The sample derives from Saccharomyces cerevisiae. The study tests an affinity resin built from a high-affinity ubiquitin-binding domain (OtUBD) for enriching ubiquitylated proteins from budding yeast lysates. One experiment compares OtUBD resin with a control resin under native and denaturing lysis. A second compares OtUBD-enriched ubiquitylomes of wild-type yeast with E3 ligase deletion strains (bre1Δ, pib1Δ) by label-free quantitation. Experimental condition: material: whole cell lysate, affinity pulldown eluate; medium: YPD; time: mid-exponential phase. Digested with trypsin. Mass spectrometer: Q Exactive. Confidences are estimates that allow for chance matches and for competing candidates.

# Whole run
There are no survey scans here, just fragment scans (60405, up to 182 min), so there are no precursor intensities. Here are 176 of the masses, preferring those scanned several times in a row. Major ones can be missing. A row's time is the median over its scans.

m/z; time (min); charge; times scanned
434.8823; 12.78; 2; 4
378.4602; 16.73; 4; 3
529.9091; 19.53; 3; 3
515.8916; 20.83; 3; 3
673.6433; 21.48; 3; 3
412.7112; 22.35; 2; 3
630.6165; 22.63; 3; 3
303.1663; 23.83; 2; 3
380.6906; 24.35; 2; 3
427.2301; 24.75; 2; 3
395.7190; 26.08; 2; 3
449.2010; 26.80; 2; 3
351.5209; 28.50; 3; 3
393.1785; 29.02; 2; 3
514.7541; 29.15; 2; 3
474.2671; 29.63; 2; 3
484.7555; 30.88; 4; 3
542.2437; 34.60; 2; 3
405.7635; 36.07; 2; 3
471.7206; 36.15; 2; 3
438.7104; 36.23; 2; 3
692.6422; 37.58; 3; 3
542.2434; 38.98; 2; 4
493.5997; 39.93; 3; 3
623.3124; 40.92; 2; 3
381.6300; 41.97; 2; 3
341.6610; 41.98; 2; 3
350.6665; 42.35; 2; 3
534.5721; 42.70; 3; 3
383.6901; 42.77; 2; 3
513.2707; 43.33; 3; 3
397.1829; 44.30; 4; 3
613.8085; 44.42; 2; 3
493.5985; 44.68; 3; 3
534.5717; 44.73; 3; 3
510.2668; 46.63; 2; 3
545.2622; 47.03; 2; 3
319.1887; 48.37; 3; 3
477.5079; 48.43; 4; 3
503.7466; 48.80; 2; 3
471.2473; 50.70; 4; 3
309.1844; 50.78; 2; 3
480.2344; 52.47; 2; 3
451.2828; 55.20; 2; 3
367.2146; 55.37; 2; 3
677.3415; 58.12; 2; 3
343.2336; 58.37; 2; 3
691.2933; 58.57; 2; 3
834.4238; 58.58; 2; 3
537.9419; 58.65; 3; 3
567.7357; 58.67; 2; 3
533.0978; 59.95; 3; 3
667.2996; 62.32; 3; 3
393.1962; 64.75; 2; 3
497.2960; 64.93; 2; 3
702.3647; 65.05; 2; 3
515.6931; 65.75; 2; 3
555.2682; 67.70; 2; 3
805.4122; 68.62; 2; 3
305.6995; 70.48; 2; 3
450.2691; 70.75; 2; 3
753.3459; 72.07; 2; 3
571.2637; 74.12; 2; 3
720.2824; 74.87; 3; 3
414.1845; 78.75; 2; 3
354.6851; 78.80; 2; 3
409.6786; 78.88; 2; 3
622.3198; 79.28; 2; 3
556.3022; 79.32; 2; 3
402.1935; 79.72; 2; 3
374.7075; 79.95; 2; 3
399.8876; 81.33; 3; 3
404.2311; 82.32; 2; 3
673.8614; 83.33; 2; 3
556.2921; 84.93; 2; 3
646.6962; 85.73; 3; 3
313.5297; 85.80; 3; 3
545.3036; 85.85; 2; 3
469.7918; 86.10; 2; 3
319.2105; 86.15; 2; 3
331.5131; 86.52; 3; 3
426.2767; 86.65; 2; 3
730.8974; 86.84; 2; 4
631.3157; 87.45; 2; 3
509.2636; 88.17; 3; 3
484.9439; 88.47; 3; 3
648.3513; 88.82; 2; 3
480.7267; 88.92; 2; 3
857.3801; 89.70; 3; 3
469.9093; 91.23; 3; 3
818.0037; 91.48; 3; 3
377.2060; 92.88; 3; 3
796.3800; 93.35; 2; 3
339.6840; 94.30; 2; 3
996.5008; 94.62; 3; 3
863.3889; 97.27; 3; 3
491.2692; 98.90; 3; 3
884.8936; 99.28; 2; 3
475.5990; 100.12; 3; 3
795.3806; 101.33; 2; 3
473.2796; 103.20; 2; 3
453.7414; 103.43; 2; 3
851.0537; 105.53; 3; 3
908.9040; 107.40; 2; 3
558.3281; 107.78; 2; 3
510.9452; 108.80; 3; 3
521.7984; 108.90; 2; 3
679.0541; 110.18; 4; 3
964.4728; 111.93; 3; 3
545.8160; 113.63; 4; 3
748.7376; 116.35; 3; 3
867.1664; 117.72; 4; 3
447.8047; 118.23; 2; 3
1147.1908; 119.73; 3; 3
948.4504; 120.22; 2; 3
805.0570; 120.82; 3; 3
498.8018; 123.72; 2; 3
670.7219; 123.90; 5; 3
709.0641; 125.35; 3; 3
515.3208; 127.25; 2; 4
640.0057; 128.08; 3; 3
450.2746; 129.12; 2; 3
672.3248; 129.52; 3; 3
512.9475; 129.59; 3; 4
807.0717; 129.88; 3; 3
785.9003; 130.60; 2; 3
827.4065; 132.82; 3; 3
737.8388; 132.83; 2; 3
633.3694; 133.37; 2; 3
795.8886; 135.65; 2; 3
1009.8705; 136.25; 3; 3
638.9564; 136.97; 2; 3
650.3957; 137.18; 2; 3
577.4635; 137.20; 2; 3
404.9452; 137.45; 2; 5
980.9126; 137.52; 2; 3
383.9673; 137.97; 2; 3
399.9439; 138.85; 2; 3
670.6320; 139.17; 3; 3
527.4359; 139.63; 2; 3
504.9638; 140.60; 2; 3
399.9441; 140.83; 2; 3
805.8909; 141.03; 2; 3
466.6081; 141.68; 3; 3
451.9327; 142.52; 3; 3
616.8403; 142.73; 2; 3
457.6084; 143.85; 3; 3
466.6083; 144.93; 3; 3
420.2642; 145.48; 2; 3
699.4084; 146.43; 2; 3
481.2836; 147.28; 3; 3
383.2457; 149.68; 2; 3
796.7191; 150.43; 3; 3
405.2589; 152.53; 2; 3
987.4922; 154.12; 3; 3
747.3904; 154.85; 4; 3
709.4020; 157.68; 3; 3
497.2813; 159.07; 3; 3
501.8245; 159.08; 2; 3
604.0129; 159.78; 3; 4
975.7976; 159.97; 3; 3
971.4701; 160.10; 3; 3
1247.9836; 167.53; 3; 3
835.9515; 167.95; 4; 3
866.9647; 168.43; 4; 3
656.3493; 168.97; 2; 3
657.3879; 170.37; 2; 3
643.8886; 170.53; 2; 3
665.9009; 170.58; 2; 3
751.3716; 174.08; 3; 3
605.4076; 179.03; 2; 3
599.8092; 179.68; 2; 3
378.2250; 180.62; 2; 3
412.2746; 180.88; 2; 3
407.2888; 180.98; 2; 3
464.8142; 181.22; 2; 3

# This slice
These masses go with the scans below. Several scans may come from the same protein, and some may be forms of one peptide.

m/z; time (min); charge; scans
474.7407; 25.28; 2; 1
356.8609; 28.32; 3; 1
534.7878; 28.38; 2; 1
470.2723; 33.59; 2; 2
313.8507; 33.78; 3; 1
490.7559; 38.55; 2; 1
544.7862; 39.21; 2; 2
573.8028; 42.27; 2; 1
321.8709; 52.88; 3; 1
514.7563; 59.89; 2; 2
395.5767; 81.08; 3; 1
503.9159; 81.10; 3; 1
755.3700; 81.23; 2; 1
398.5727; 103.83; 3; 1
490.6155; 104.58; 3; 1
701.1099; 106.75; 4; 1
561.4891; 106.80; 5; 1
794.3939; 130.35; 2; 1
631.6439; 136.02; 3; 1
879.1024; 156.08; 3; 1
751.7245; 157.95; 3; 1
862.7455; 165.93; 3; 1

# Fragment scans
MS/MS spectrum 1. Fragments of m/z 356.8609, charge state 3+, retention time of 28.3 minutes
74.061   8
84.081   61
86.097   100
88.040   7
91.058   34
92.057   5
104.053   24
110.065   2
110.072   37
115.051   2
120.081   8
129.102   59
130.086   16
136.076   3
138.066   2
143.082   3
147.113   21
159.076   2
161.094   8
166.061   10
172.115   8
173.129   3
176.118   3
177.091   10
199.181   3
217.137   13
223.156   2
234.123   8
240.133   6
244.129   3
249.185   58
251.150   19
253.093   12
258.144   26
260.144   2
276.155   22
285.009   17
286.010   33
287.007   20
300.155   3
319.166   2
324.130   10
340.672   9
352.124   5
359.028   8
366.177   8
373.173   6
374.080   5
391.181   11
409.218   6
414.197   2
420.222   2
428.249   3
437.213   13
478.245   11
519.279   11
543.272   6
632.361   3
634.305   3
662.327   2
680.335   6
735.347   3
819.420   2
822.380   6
Putative peptide: LHDALKDEK
Match probability: 0.99
Runners-up: none found
Protein: H/ACA ribonucleoprotein complex subunit CBF5 (CBF5, P33322)
What each peak is:
mz,ion
86.097,imm. L/I
84.081,imm. K-NH3
129.102,y1-H2O
110.072,imm. H
258.144,y2-H2O
276.155,y2
147.113,y1
251.150,b2
130.086,y1-NH3
437.213,b4
478.245,y8++
519.279,y4
391.181,y3
324.130,int. HDA
366.177,b3
74.061,y1++
88.040,imm. D
373.173,y3-H2O
409.218,a4
428.249,int. DALK
632.361,y5
300.155,int. DAL
223.156,a2
260.144,y4++
319.166,y8+++

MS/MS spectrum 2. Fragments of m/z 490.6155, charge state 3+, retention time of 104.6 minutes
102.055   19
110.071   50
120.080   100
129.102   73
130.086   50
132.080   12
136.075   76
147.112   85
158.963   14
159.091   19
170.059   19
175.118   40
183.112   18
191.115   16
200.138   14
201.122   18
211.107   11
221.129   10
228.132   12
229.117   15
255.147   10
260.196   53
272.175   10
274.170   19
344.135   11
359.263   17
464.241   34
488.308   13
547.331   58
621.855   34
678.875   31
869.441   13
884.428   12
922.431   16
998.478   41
Putative peptide: LNLRENELEVLK
Match probability: 0.99
Runners-up: none found
Protein: Proteasome activator BLM10 (BLM10, P43583)
What each peak is:
mz,ion
147.112,y1
129.102,y1-H2O
260.196,y2
130.086,y1-NH3
621.855,y10++
678.875,y11++
102.055,imm. E
359.263,y3
200.138,a2
869.441,b7
488.308,y4
228.132,b2
211.107,b2-NH3

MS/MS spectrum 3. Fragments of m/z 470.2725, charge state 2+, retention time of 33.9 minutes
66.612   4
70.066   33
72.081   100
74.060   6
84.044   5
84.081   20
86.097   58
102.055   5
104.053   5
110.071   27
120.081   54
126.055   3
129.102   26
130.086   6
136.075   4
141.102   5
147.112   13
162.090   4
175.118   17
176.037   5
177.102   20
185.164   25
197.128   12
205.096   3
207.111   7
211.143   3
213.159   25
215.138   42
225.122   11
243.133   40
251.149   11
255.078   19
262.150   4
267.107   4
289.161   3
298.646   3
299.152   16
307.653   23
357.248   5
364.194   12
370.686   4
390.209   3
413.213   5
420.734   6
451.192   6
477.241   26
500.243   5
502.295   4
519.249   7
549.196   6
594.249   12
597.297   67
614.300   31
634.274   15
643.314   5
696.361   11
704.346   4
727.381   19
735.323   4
Putative peptide: VLLHSTNR
Match probability: 0.99
Runners-up: none found
Protein: Proteasome activator BLM10 (BLM10, P43583)
What each peak is:
mz,ion
72.081,imm. V
86.097,imm. L/I
614.300,y5
110.071,imm. H
477.241,y4
185.164,a2
213.159,b2
307.653,y5++
727.381,y6
175.118,y1
364.194,y6++
251.149,int. LH
420.734,y7++
74.060,imm. T
390.209,y3
289.161,y2
298.646,y5-H2O++
Probable second peptide in the scan: ELVPSHEK/2 at m/z 469.75, with y1 147.112, b2 243.133, y3 413.213, y4 500.243, y5 597.297, y6 696.361

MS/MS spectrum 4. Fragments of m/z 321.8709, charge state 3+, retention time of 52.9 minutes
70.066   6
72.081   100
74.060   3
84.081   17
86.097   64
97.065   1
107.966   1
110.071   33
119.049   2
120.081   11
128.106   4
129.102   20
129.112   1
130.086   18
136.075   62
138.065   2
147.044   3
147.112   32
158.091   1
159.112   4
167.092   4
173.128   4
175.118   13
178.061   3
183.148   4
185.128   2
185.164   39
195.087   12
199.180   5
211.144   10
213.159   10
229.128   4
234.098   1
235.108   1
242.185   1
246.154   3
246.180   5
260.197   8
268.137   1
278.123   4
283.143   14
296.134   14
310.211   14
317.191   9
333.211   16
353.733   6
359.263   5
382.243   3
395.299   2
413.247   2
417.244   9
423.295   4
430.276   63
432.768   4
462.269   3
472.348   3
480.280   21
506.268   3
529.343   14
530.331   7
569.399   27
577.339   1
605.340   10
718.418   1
Putative peptide: VTGHPLVLK
Match probability: 0.99
Runners-up: none found
Protein: Rab GDP-dissociation inhibitor (GDI1, P39958)
What each peak is:
mz,ion
72.081,imm. V
86.097,imm. L/I
185.164,int. LV-CO
110.071,imm. H
147.112,y1
569.399,y5
129.102,y1-H2O
130.086,y1-NH3
84.081,imm. K-NH3
310.211,int. PLV
296.134,int. TGH
195.087,int. GH
211.144,int. PL
213.159,int. LV
605.340,b6
260.197,y2
353.733,y6++
70.066,imm. P
359.263,y3
167.092,int. GH-CO
278.123,int. TGH-H2O
423.295,int. PLVL
173.128,a2
183.148,int. PL-CO
432.768,y8++
382.243,y7++
74.060,y1++
472.348,y4
242.185,y2-H2O

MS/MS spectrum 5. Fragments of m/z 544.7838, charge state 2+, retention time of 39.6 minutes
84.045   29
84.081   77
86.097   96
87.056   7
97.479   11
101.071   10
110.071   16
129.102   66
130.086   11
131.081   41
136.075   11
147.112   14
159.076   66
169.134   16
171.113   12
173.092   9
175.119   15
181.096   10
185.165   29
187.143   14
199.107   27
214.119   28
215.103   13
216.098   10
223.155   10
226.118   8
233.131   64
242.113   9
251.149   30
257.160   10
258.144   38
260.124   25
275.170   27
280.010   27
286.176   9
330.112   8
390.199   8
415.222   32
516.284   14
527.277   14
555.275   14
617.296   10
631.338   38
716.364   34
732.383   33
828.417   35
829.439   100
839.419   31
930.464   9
Putative peptide: SATPTLQDQK
Match probability: 0.99
Runners-up: none found
Protein: Proteasome activator BLM10 (BLM10, P43583)
What each peak is:
mz,ion
829.439,y7
86.097,imm. L/I
84.081,imm. K-NH3
129.102,y1-H2O
159.076,b2
131.081,a2
258.144,y2-NH3
631.338,y5
732.383,y6
415.222,y7++
84.045,imm. Q-NH3
275.170,y2
199.107,int. TP
260.124,b3
555.275,int. PTLQD
147.112,y1
171.113,int. TP-CO
130.086,y1-NH3
101.071,imm. Q
257.160,y2-H2O
181.096,int. TP-H2O
242.113,b3-H2O
173.092,int. AT
390.199,y3

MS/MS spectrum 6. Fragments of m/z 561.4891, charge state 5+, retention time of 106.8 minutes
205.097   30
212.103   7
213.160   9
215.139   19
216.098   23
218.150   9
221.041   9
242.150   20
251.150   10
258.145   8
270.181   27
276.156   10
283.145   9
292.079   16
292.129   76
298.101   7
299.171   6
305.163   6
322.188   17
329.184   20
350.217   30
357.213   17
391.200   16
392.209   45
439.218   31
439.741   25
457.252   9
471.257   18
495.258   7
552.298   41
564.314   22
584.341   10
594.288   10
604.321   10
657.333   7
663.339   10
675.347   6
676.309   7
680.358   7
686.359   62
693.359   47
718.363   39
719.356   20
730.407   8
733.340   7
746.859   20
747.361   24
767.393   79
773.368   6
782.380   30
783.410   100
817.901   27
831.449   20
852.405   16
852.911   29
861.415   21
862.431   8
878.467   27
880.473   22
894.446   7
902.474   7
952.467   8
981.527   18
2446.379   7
Putative peptide: VLHIDKQDHYGGEAASVTLSQLYEK picked at isotope +2
Match probability: 0.99
Runners-up: none found
Protein: Rab GDP-dissociation inhibitor (GDI1, P39958)
What each peak is:
mz,ion
767.393,y6
552.298,y4
439.218,y3
350.217,b3
782.380,b14++
852.911,b16-NH3++
817.901,b15++
747.361,b13++ isotope
880.473,y7
861.415,b16++
329.184,int. LSQ
746.859,b13++
981.527,y8
357.213,int. IDK
852.405,b16-H2O++
663.339,y5-NH3
276.156,y2
213.160,b2
258.145,y2-H2O
952.467,b18-H2O++
680.358,y5
773.368,b14-H2O++

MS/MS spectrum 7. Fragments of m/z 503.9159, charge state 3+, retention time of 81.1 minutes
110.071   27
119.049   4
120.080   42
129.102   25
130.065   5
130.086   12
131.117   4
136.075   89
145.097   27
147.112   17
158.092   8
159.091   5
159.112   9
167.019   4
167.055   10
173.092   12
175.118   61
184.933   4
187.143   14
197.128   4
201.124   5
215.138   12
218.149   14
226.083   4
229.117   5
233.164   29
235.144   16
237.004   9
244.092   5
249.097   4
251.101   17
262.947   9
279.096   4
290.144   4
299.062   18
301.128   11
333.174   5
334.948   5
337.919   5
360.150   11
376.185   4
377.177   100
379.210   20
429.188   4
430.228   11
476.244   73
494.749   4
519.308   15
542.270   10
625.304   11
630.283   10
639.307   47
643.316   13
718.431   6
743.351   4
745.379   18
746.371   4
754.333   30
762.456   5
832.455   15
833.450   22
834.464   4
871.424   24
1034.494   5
Putative peptide: LQHYTLDYVSDR
Match probability: 0.99
Runners-up: none found
Protein: Proteasome activator BLM10 (BLM10, P43583)
What each peak is:
mz,ion
377.177,y3
136.075,imm. Y
476.244,y4
175.118,y1
639.307,y5
754.333,y6
110.071,imm. H
871.424,b7
379.210,b3
251.101,int. DY-CO
187.143,int. TL-CO
643.316,b5
215.138,int. TL
625.304,b5-H2O
360.150,y3-NH3
301.128,int. HY
542.270,b4
158.092,y1-NH3
229.117,int. LD
201.124,int. LD-CO
1034.494,b8
290.144,y2
279.096,int. DY
197.128,int. TL-H2O
429.188,int. QHY

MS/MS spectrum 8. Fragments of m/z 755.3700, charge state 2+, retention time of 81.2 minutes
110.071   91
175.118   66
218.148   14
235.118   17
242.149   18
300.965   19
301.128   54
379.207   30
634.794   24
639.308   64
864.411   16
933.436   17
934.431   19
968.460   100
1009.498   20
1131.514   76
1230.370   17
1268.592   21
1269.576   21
Same neutral mass as scan 7, in a different charge state and at about the same time. Recurring here: scan 7's b3, y1 and y5.
Putative peptide: LQHYTLDYVSDR
Match probability: 0.90
Runners-up: none found
Protein: Proteasome activator BLM10 (BLM10, P43583)
What each peak is:
mz,ion
968.460,y8
110.071,imm. H
1131.514,y9
175.118,y1
639.308,y5
301.128,int. HY
379.207,b3
634.794,y10++
1268.592,y10
242.149,b2

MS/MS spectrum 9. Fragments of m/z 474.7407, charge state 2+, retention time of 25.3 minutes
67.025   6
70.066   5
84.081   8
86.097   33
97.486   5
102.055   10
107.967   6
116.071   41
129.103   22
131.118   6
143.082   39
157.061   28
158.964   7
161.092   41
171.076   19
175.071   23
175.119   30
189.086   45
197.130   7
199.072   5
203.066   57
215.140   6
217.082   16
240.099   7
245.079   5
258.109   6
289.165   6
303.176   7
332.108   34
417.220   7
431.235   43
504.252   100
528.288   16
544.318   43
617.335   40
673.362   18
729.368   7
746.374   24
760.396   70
Putative peptide: STSEIQQR
Match probability: 0.99
Runners-up: none found
Protein: Proteasome activator BLM10 (BLM10, P43583)
What each peak is:
mz,ion
760.396,y6
189.086,b2
431.235,y3
544.318,y4
161.092,a2
86.097,imm. L/I
175.119,y1
171.076,b2-H2O
673.362,y5
102.055,imm. E
303.176,y2
258.109,b3-H2O
Probable second peptide in the scan: SDEISQNR/2 at m/z 474.72, with b2 203.066, b3 332.108, y3 417.220, y4 504.252, y5 617.335, y6 746.374

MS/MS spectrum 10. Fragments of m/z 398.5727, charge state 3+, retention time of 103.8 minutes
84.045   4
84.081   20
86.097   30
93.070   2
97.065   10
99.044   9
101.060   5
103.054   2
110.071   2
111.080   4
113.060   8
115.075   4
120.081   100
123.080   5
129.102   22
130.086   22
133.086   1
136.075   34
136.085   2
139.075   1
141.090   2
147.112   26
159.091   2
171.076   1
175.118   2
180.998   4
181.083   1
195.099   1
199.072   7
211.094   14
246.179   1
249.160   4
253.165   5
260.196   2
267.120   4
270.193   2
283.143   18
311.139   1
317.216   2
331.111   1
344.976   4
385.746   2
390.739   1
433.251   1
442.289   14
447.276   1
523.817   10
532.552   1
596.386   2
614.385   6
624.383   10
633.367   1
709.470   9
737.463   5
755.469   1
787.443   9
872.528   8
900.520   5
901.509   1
Putative peptide: FYIRPSLGLK
Match probability: 0.99
Runners-up: none found
Protein: Mitochondrial inner membrane i-AAA protease supercomplex subunit MGR1 (MGR1, P25573)
What each peak is:
mz,ion
120.081,imm. F
136.075,imm. Y
86.097,imm. L/I
147.112,y1
129.102,y1-H2O
130.086,y1-NH3
84.081,imm. K-NH3
283.143,a2
442.289,y8++
523.817,y9++
614.385,y6
385.746,y7++
270.193,int. IR
260.196,y2
317.216,y3
311.139,b2

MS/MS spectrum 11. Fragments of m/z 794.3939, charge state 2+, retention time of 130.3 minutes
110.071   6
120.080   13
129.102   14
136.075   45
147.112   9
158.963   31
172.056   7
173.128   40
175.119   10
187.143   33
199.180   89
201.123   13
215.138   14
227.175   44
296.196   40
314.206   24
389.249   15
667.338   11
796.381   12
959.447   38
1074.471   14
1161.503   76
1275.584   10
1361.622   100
Putative peptide: IISLSDYEYDITR
Match probability: 0.90
Runners-up: none found
Protein: Proteasome activator BLM10 (BLM10, P43583)
What each peak is:
mz,ion
1361.622,y11
199.180,a2
1161.503,y9
136.075,imm. Y
227.175,b2
173.128,int. IS-CO
296.196,b3-H2O
959.447,y7
187.143,int. IT-CO
314.206,b3
389.249,y3
1074.471,y8
215.138,int. IT
201.123,int. IS
796.381,y6
667.338,y5
175.119,y1

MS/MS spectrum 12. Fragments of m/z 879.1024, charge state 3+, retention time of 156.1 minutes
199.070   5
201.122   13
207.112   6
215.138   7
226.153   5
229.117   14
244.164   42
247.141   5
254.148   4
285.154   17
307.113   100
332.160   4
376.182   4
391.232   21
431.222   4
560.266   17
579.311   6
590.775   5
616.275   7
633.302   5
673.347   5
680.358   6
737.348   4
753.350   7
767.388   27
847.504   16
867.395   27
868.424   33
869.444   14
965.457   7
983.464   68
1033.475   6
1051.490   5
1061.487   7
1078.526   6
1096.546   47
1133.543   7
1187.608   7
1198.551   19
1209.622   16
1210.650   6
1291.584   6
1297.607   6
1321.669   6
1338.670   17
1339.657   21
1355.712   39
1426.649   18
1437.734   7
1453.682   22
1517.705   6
Putative peptide: AYKNEFNPSFVEILDTSTTSFPK
Match probability: 0.99
Runners-up: none found
Protein: Proteasome activator BLM10 (BLM10, P43583)
What each peak is:
mz,ion
983.464,y9
1096.546,y10
244.164,y2
867.395,b7
767.388,y7
391.232,y3
1198.551,b10
1426.649,b12
560.266,int. PSFVE
1338.670,y12
1209.622,y11
229.117,int. VE
201.122,int. VE-CO
1437.734,y13
965.457,y9-H2O
753.350,b6
207.112,a2
579.311,y5
680.358,y6
1297.607,b11
1033.475,b9-H2O
1078.526,y10-H2O
590.775,b10-H2O++
1051.490,b9
226.153,y2-H2O
247.141,int. FV
673.347,int. PSFVEI
332.160,int. PSF
376.182,int. FVE

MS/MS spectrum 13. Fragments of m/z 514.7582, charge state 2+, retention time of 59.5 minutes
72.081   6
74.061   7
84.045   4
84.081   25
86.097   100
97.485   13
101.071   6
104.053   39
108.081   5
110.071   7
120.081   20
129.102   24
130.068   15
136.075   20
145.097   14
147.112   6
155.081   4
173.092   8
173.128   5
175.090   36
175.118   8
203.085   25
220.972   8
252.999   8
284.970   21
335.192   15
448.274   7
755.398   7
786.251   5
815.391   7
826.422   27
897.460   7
Putative peptide: MAAGSYLTSK
Match probability: 0.99
Runners-up: none found
Protein: Growth regulation protein (WHI2, P12611)
What each peak is:
mz,ion
86.097,imm. L/I
104.053,imm. M
175.090,a2
826.422,y8
203.085,b2
84.081,imm. K-NH3
129.102,y1-H2O
136.075,imm. Y
335.192,y3
897.460,y9
74.061,imm. T
755.398,y7
448.274,y4
147.112,y1

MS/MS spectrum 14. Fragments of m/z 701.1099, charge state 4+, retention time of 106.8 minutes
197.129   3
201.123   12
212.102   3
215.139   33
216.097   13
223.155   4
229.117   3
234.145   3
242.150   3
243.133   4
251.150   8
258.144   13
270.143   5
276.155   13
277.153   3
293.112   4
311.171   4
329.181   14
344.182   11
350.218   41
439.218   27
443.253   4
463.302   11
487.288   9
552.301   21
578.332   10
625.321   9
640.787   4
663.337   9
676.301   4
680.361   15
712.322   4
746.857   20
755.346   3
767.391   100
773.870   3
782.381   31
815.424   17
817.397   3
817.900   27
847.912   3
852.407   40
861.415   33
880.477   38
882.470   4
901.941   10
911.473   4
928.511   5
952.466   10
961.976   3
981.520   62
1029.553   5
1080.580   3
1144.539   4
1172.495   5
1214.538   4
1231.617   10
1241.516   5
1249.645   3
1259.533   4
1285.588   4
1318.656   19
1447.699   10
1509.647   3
Putative peptide: VLHIDKQDHYGGEAASVTLSQLYEK
Match probability: 0.99
Runners-up: none found
Protein: Rab GDP-dissociation inhibitor (GDI1, P39958)
What each peak is:
mz,ion
767.391,y6
981.520,y8
350.218,b3
852.407,b16-H2O++
880.477,y7
861.415,b16++
215.139,int. TL
782.381,b14++
439.218,y3
817.900,b15++
552.301,y4
746.857,b13++
680.361,y5
329.181,int. LSQ
216.097,int. SQ
276.155,y2
258.144,y2-H2O
201.123,int. VT
463.302,b4
1231.617,b10-H2O
952.466,b18-H2O++
901.941,b17-H2O++
578.332,b5
663.337,y5-NH3
625.321,b10++
251.150,int. LH
223.155,int. LH-CO
311.171,int. LSQ-H2O
293.112,int. YE
277.153,int. LY
197.129,int. TL-H2O
229.117,int. ID
1080.580,y9
1249.645,b10
773.870,b14-NH3++
242.150,int. QL

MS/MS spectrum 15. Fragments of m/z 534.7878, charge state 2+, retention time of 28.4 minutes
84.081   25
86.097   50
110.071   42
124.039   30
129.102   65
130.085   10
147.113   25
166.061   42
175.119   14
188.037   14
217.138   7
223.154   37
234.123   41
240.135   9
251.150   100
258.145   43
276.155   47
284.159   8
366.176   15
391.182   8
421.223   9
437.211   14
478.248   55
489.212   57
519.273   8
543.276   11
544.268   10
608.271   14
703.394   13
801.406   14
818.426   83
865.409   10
The same neutral mass as scan 1, in a different charge state and at about the same time. Shared peaks include that scan's b2, b3, b4, y1, y2, y3, y4 and y8++.
Putative peptide: LHDALKDEK
Match probability: 0.99
Runners-up: none found
Protein: H/ACA ribonucleoprotein complex subunit CBF5 (CBF5, P33322)
What each peak is:
mz,ion
251.150,b2
818.426,y7
129.102,y1-H2O
478.248,y8++
86.097,imm. L/I
276.155,y2
258.145,y2-H2O
110.071,imm. H
223.154,a2
147.113,y1
84.081,imm. K-NH3
366.176,b3
801.406,y7-NH3
437.211,b4
703.394,y6
130.085,y1-NH3
519.273,y4
391.182,y3

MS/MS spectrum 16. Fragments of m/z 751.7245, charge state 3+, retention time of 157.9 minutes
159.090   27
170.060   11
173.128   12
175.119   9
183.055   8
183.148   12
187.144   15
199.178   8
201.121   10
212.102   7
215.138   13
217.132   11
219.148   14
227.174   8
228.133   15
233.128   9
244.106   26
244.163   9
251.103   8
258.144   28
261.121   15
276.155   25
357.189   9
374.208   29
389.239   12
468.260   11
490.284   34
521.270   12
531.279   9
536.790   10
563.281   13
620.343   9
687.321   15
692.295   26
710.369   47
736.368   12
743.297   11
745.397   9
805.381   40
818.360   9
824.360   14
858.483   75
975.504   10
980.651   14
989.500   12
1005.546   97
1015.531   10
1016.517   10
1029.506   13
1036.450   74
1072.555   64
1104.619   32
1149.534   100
Putative peptide: no peptide assigned

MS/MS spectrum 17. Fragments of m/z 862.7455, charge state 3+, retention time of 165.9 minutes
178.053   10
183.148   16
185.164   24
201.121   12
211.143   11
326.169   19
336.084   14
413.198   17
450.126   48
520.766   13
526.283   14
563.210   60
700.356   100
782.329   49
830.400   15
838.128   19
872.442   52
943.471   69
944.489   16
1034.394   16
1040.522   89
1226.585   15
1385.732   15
Putative peptide: MPVIEIN[+0.9840]DQEQFTYLTTTAAGDK
Match probability: 0.20
Runners-up: MPVIEINDQEQ[+0.9840]FTYLTTTAAGDK, probability 0.05; MPVIEINDQ[+0.9840]EQFTYLTTTAAGDK, probability 0.05
Protein: Monothiol glutaredoxin-3 (GRX3, Q03835), if the peptide is right
What each peak is for the leading candidate:
mz,ion
1040.522,y10
520.766,y10++

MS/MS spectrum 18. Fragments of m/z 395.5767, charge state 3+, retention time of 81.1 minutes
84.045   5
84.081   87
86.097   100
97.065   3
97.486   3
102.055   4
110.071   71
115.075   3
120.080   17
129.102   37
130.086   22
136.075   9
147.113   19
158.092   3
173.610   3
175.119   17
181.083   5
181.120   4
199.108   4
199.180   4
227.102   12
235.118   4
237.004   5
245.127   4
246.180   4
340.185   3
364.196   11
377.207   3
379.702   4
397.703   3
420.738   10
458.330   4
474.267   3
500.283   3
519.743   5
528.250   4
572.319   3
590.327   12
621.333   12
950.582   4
Putative peptide: HPEIIHLVVK
Match probability: 0.99
Runners-up: none found
Protein: Proteasome activator BLM10 (BLM10, P43583)
What each peak is:
mz,ion
86.097,imm. L/I
84.081,imm. K-NH3
110.071,imm. H
129.102,y1-H2O
130.086,y1-NH3
147.113,y1
590.327,b5
227.102,int. PE
364.196,b6++
420.738,b7++
84.045,imm. E-H2O
458.330,y4
235.118,b2
199.108,int. PE-CO
246.180,y2
102.055,imm. E
572.319,b5-H2O
340.185,int. PEI

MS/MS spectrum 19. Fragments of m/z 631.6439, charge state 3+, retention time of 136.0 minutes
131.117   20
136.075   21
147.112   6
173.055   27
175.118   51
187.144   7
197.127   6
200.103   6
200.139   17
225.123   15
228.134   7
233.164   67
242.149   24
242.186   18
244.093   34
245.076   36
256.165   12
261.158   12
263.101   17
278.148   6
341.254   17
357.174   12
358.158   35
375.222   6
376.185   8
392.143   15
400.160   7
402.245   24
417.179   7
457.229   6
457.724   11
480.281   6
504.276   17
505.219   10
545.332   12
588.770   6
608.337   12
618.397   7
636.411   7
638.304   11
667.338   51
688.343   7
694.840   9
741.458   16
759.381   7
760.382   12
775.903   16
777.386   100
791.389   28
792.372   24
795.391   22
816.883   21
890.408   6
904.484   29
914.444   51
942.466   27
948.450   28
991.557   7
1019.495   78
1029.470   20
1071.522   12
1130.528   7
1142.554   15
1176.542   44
Putative peptide: LFDELVFDHPYDQVR
Match probability: 0.99
Runners-up: none found
Protein: Proteasome activator BLM10 (BLM10, P43583)
What each peak is:
mz,ion
777.386,y6
233.164,a2
175.118,y1
914.444,y7
1176.542,y9
358.158,int. DEL
402.245,y3
136.075,imm. Y
816.883,y13++
1029.470,y8
392.143,int. FDE
261.158,b2
638.304,y10++
457.724,y7++
505.219,b4
694.840,y11++
376.185,b3
400.160,int. FDH
759.381,y12++
890.408,y14++
457.229,int. DELV
588.770,y9++

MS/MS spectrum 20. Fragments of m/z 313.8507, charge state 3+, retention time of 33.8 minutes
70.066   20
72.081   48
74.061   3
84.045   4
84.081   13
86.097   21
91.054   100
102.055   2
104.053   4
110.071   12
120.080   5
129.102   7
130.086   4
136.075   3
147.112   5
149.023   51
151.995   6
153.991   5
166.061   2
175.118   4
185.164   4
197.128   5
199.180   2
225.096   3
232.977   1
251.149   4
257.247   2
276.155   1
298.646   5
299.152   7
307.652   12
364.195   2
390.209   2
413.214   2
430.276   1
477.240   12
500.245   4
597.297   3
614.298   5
Same neutral mass as scan 3, in a different charge state and at about the same time. Shared peaks include that scan's y1, y3, y4, y5, y5++ and y6++.
Putative peptide: VLLHSTNR
Match probability: 0.99
Runners-up: none found
Protein: Proteasome activator BLM10 (BLM10, P43583)
What each peak is:
mz,ion
72.081,imm. V
86.097,imm. L/I
110.071,imm. H
307.652,y5++
477.240,y4
614.298,y5
298.646,y5-H2O++
185.164,a2
175.118,y1
74.061,imm. T
390.209,y3
364.195,y6++

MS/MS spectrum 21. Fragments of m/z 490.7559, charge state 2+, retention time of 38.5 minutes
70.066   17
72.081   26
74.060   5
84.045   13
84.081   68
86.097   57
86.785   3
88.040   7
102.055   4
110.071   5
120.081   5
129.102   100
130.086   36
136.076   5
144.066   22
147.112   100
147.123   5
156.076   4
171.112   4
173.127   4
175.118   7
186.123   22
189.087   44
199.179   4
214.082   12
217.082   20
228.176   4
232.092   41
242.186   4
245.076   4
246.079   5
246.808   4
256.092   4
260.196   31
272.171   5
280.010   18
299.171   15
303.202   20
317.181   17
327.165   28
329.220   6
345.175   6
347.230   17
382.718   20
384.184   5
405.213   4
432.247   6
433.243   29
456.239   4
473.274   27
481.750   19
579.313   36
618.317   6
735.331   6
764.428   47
Putative peptide: DTGKFEGVK
Match probability: 0.99
Runners-up: none found
Protein: Rab GDP-dissociation inhibitor (GDI1, P39958)
What each peak is:
mz,ion
147.112,y1
129.102,y1-H2O
84.081,imm. K-NH3
764.428,y7
189.087,a2
579.313,y5
130.086,y1-NH3
433.243,y8++
72.081,imm. V
186.123,int. GK
382.718,y7++
303.202,y3
217.082,b2
481.750,p-H2O++
84.045,imm. E-H2O
88.040,a1
432.247,y4
735.331,b7
120.081,imm. F
74.060,imm. T
384.184,b4-H2O
102.055,imm. E
405.213,int. KFE
256.092,b3-H2O

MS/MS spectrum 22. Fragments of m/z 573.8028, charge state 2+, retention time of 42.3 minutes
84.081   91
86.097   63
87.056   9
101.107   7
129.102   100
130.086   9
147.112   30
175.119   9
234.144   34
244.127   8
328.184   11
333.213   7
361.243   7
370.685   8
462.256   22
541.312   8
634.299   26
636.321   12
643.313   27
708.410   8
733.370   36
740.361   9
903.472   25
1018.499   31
Putative peptide: KDGIVGDEVSK
Match probability: 0.99
Runners-up: none found
Protein: Peroxisomal membrane protein PEX14 (PEX14, P53112)
What each peak is:
mz,ion
129.102,y1-H2O
84.081,imm. K-NH3
86.097,imm. L/I
733.370,y7
234.144,y2
1018.499,y10
147.112,y1
634.299,y6
903.472,y9
462.256,y4
130.086,y1-NH3
244.127,b2
333.213,y3
101.107,a1

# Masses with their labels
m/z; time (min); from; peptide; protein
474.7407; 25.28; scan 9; STSEIQQR; BLM10
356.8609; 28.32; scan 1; LHDALKDEK; CBF5
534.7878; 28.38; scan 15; LHDALKDEK; CBF5
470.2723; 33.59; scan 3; VLLHSTNR; BLM10
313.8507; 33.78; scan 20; VLLHSTNR; BLM10
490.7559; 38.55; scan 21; DTGKFEGVK; GDI1
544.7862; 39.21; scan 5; SATPTLQDQK; BLM10
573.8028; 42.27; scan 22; KDGIVGDEVSK; PEX14
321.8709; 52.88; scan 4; VTGHPLVLK; GDI1
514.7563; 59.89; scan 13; MAAGSYLTSK; WHI2
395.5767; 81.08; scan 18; HPEIIHLVVK; BLM10
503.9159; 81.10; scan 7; LQHYTLDYVSDR; BLM10
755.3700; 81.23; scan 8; LQHYTLDYVSDR; BLM10
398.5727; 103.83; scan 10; FYIRPSLGLK; MGR1
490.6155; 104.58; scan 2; LNLRENELEVLK; BLM10
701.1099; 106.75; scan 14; VLHIDKQDHYGGEAASVTLSQLYEK; GDI1
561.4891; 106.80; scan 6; VLHIDKQDHYGGEAASVTLSQLYEK picked at isotope +2; GDI1
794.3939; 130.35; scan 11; IISLSDYEYDITR; BLM10
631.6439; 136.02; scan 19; LFDELVFDHPYDQVR; BLM10
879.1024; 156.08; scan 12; AYKNEFNPSFVEILDTSTTSFPK; BLM10
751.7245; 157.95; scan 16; unlabelled; -
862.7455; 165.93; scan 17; MPVIEIN[+0.9840]DQEQFTYLTTTAAGDK (only a guess); GRX3, if the peptide is right

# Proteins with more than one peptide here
- Scans 2, 3, 5, 7, 8, 9, 11, 12, 18, 19 and 20: 9 peptides of Proteasome activator BLM10 (BLM10, P43583). These scans cover residues 62-71, 86-97, 860-867, 1264-1271, 1495-1504, 1513-1548, 1589-1600 and 1784-1798 of its 2143 residues.
- Scans 4, 6, 14 and 21: 3 peptides of Rab GDP-dissociation inhibitor (GDI1, P39958). These scans cover residues 35-59, 271-279 and 435-443 of its 451 residues.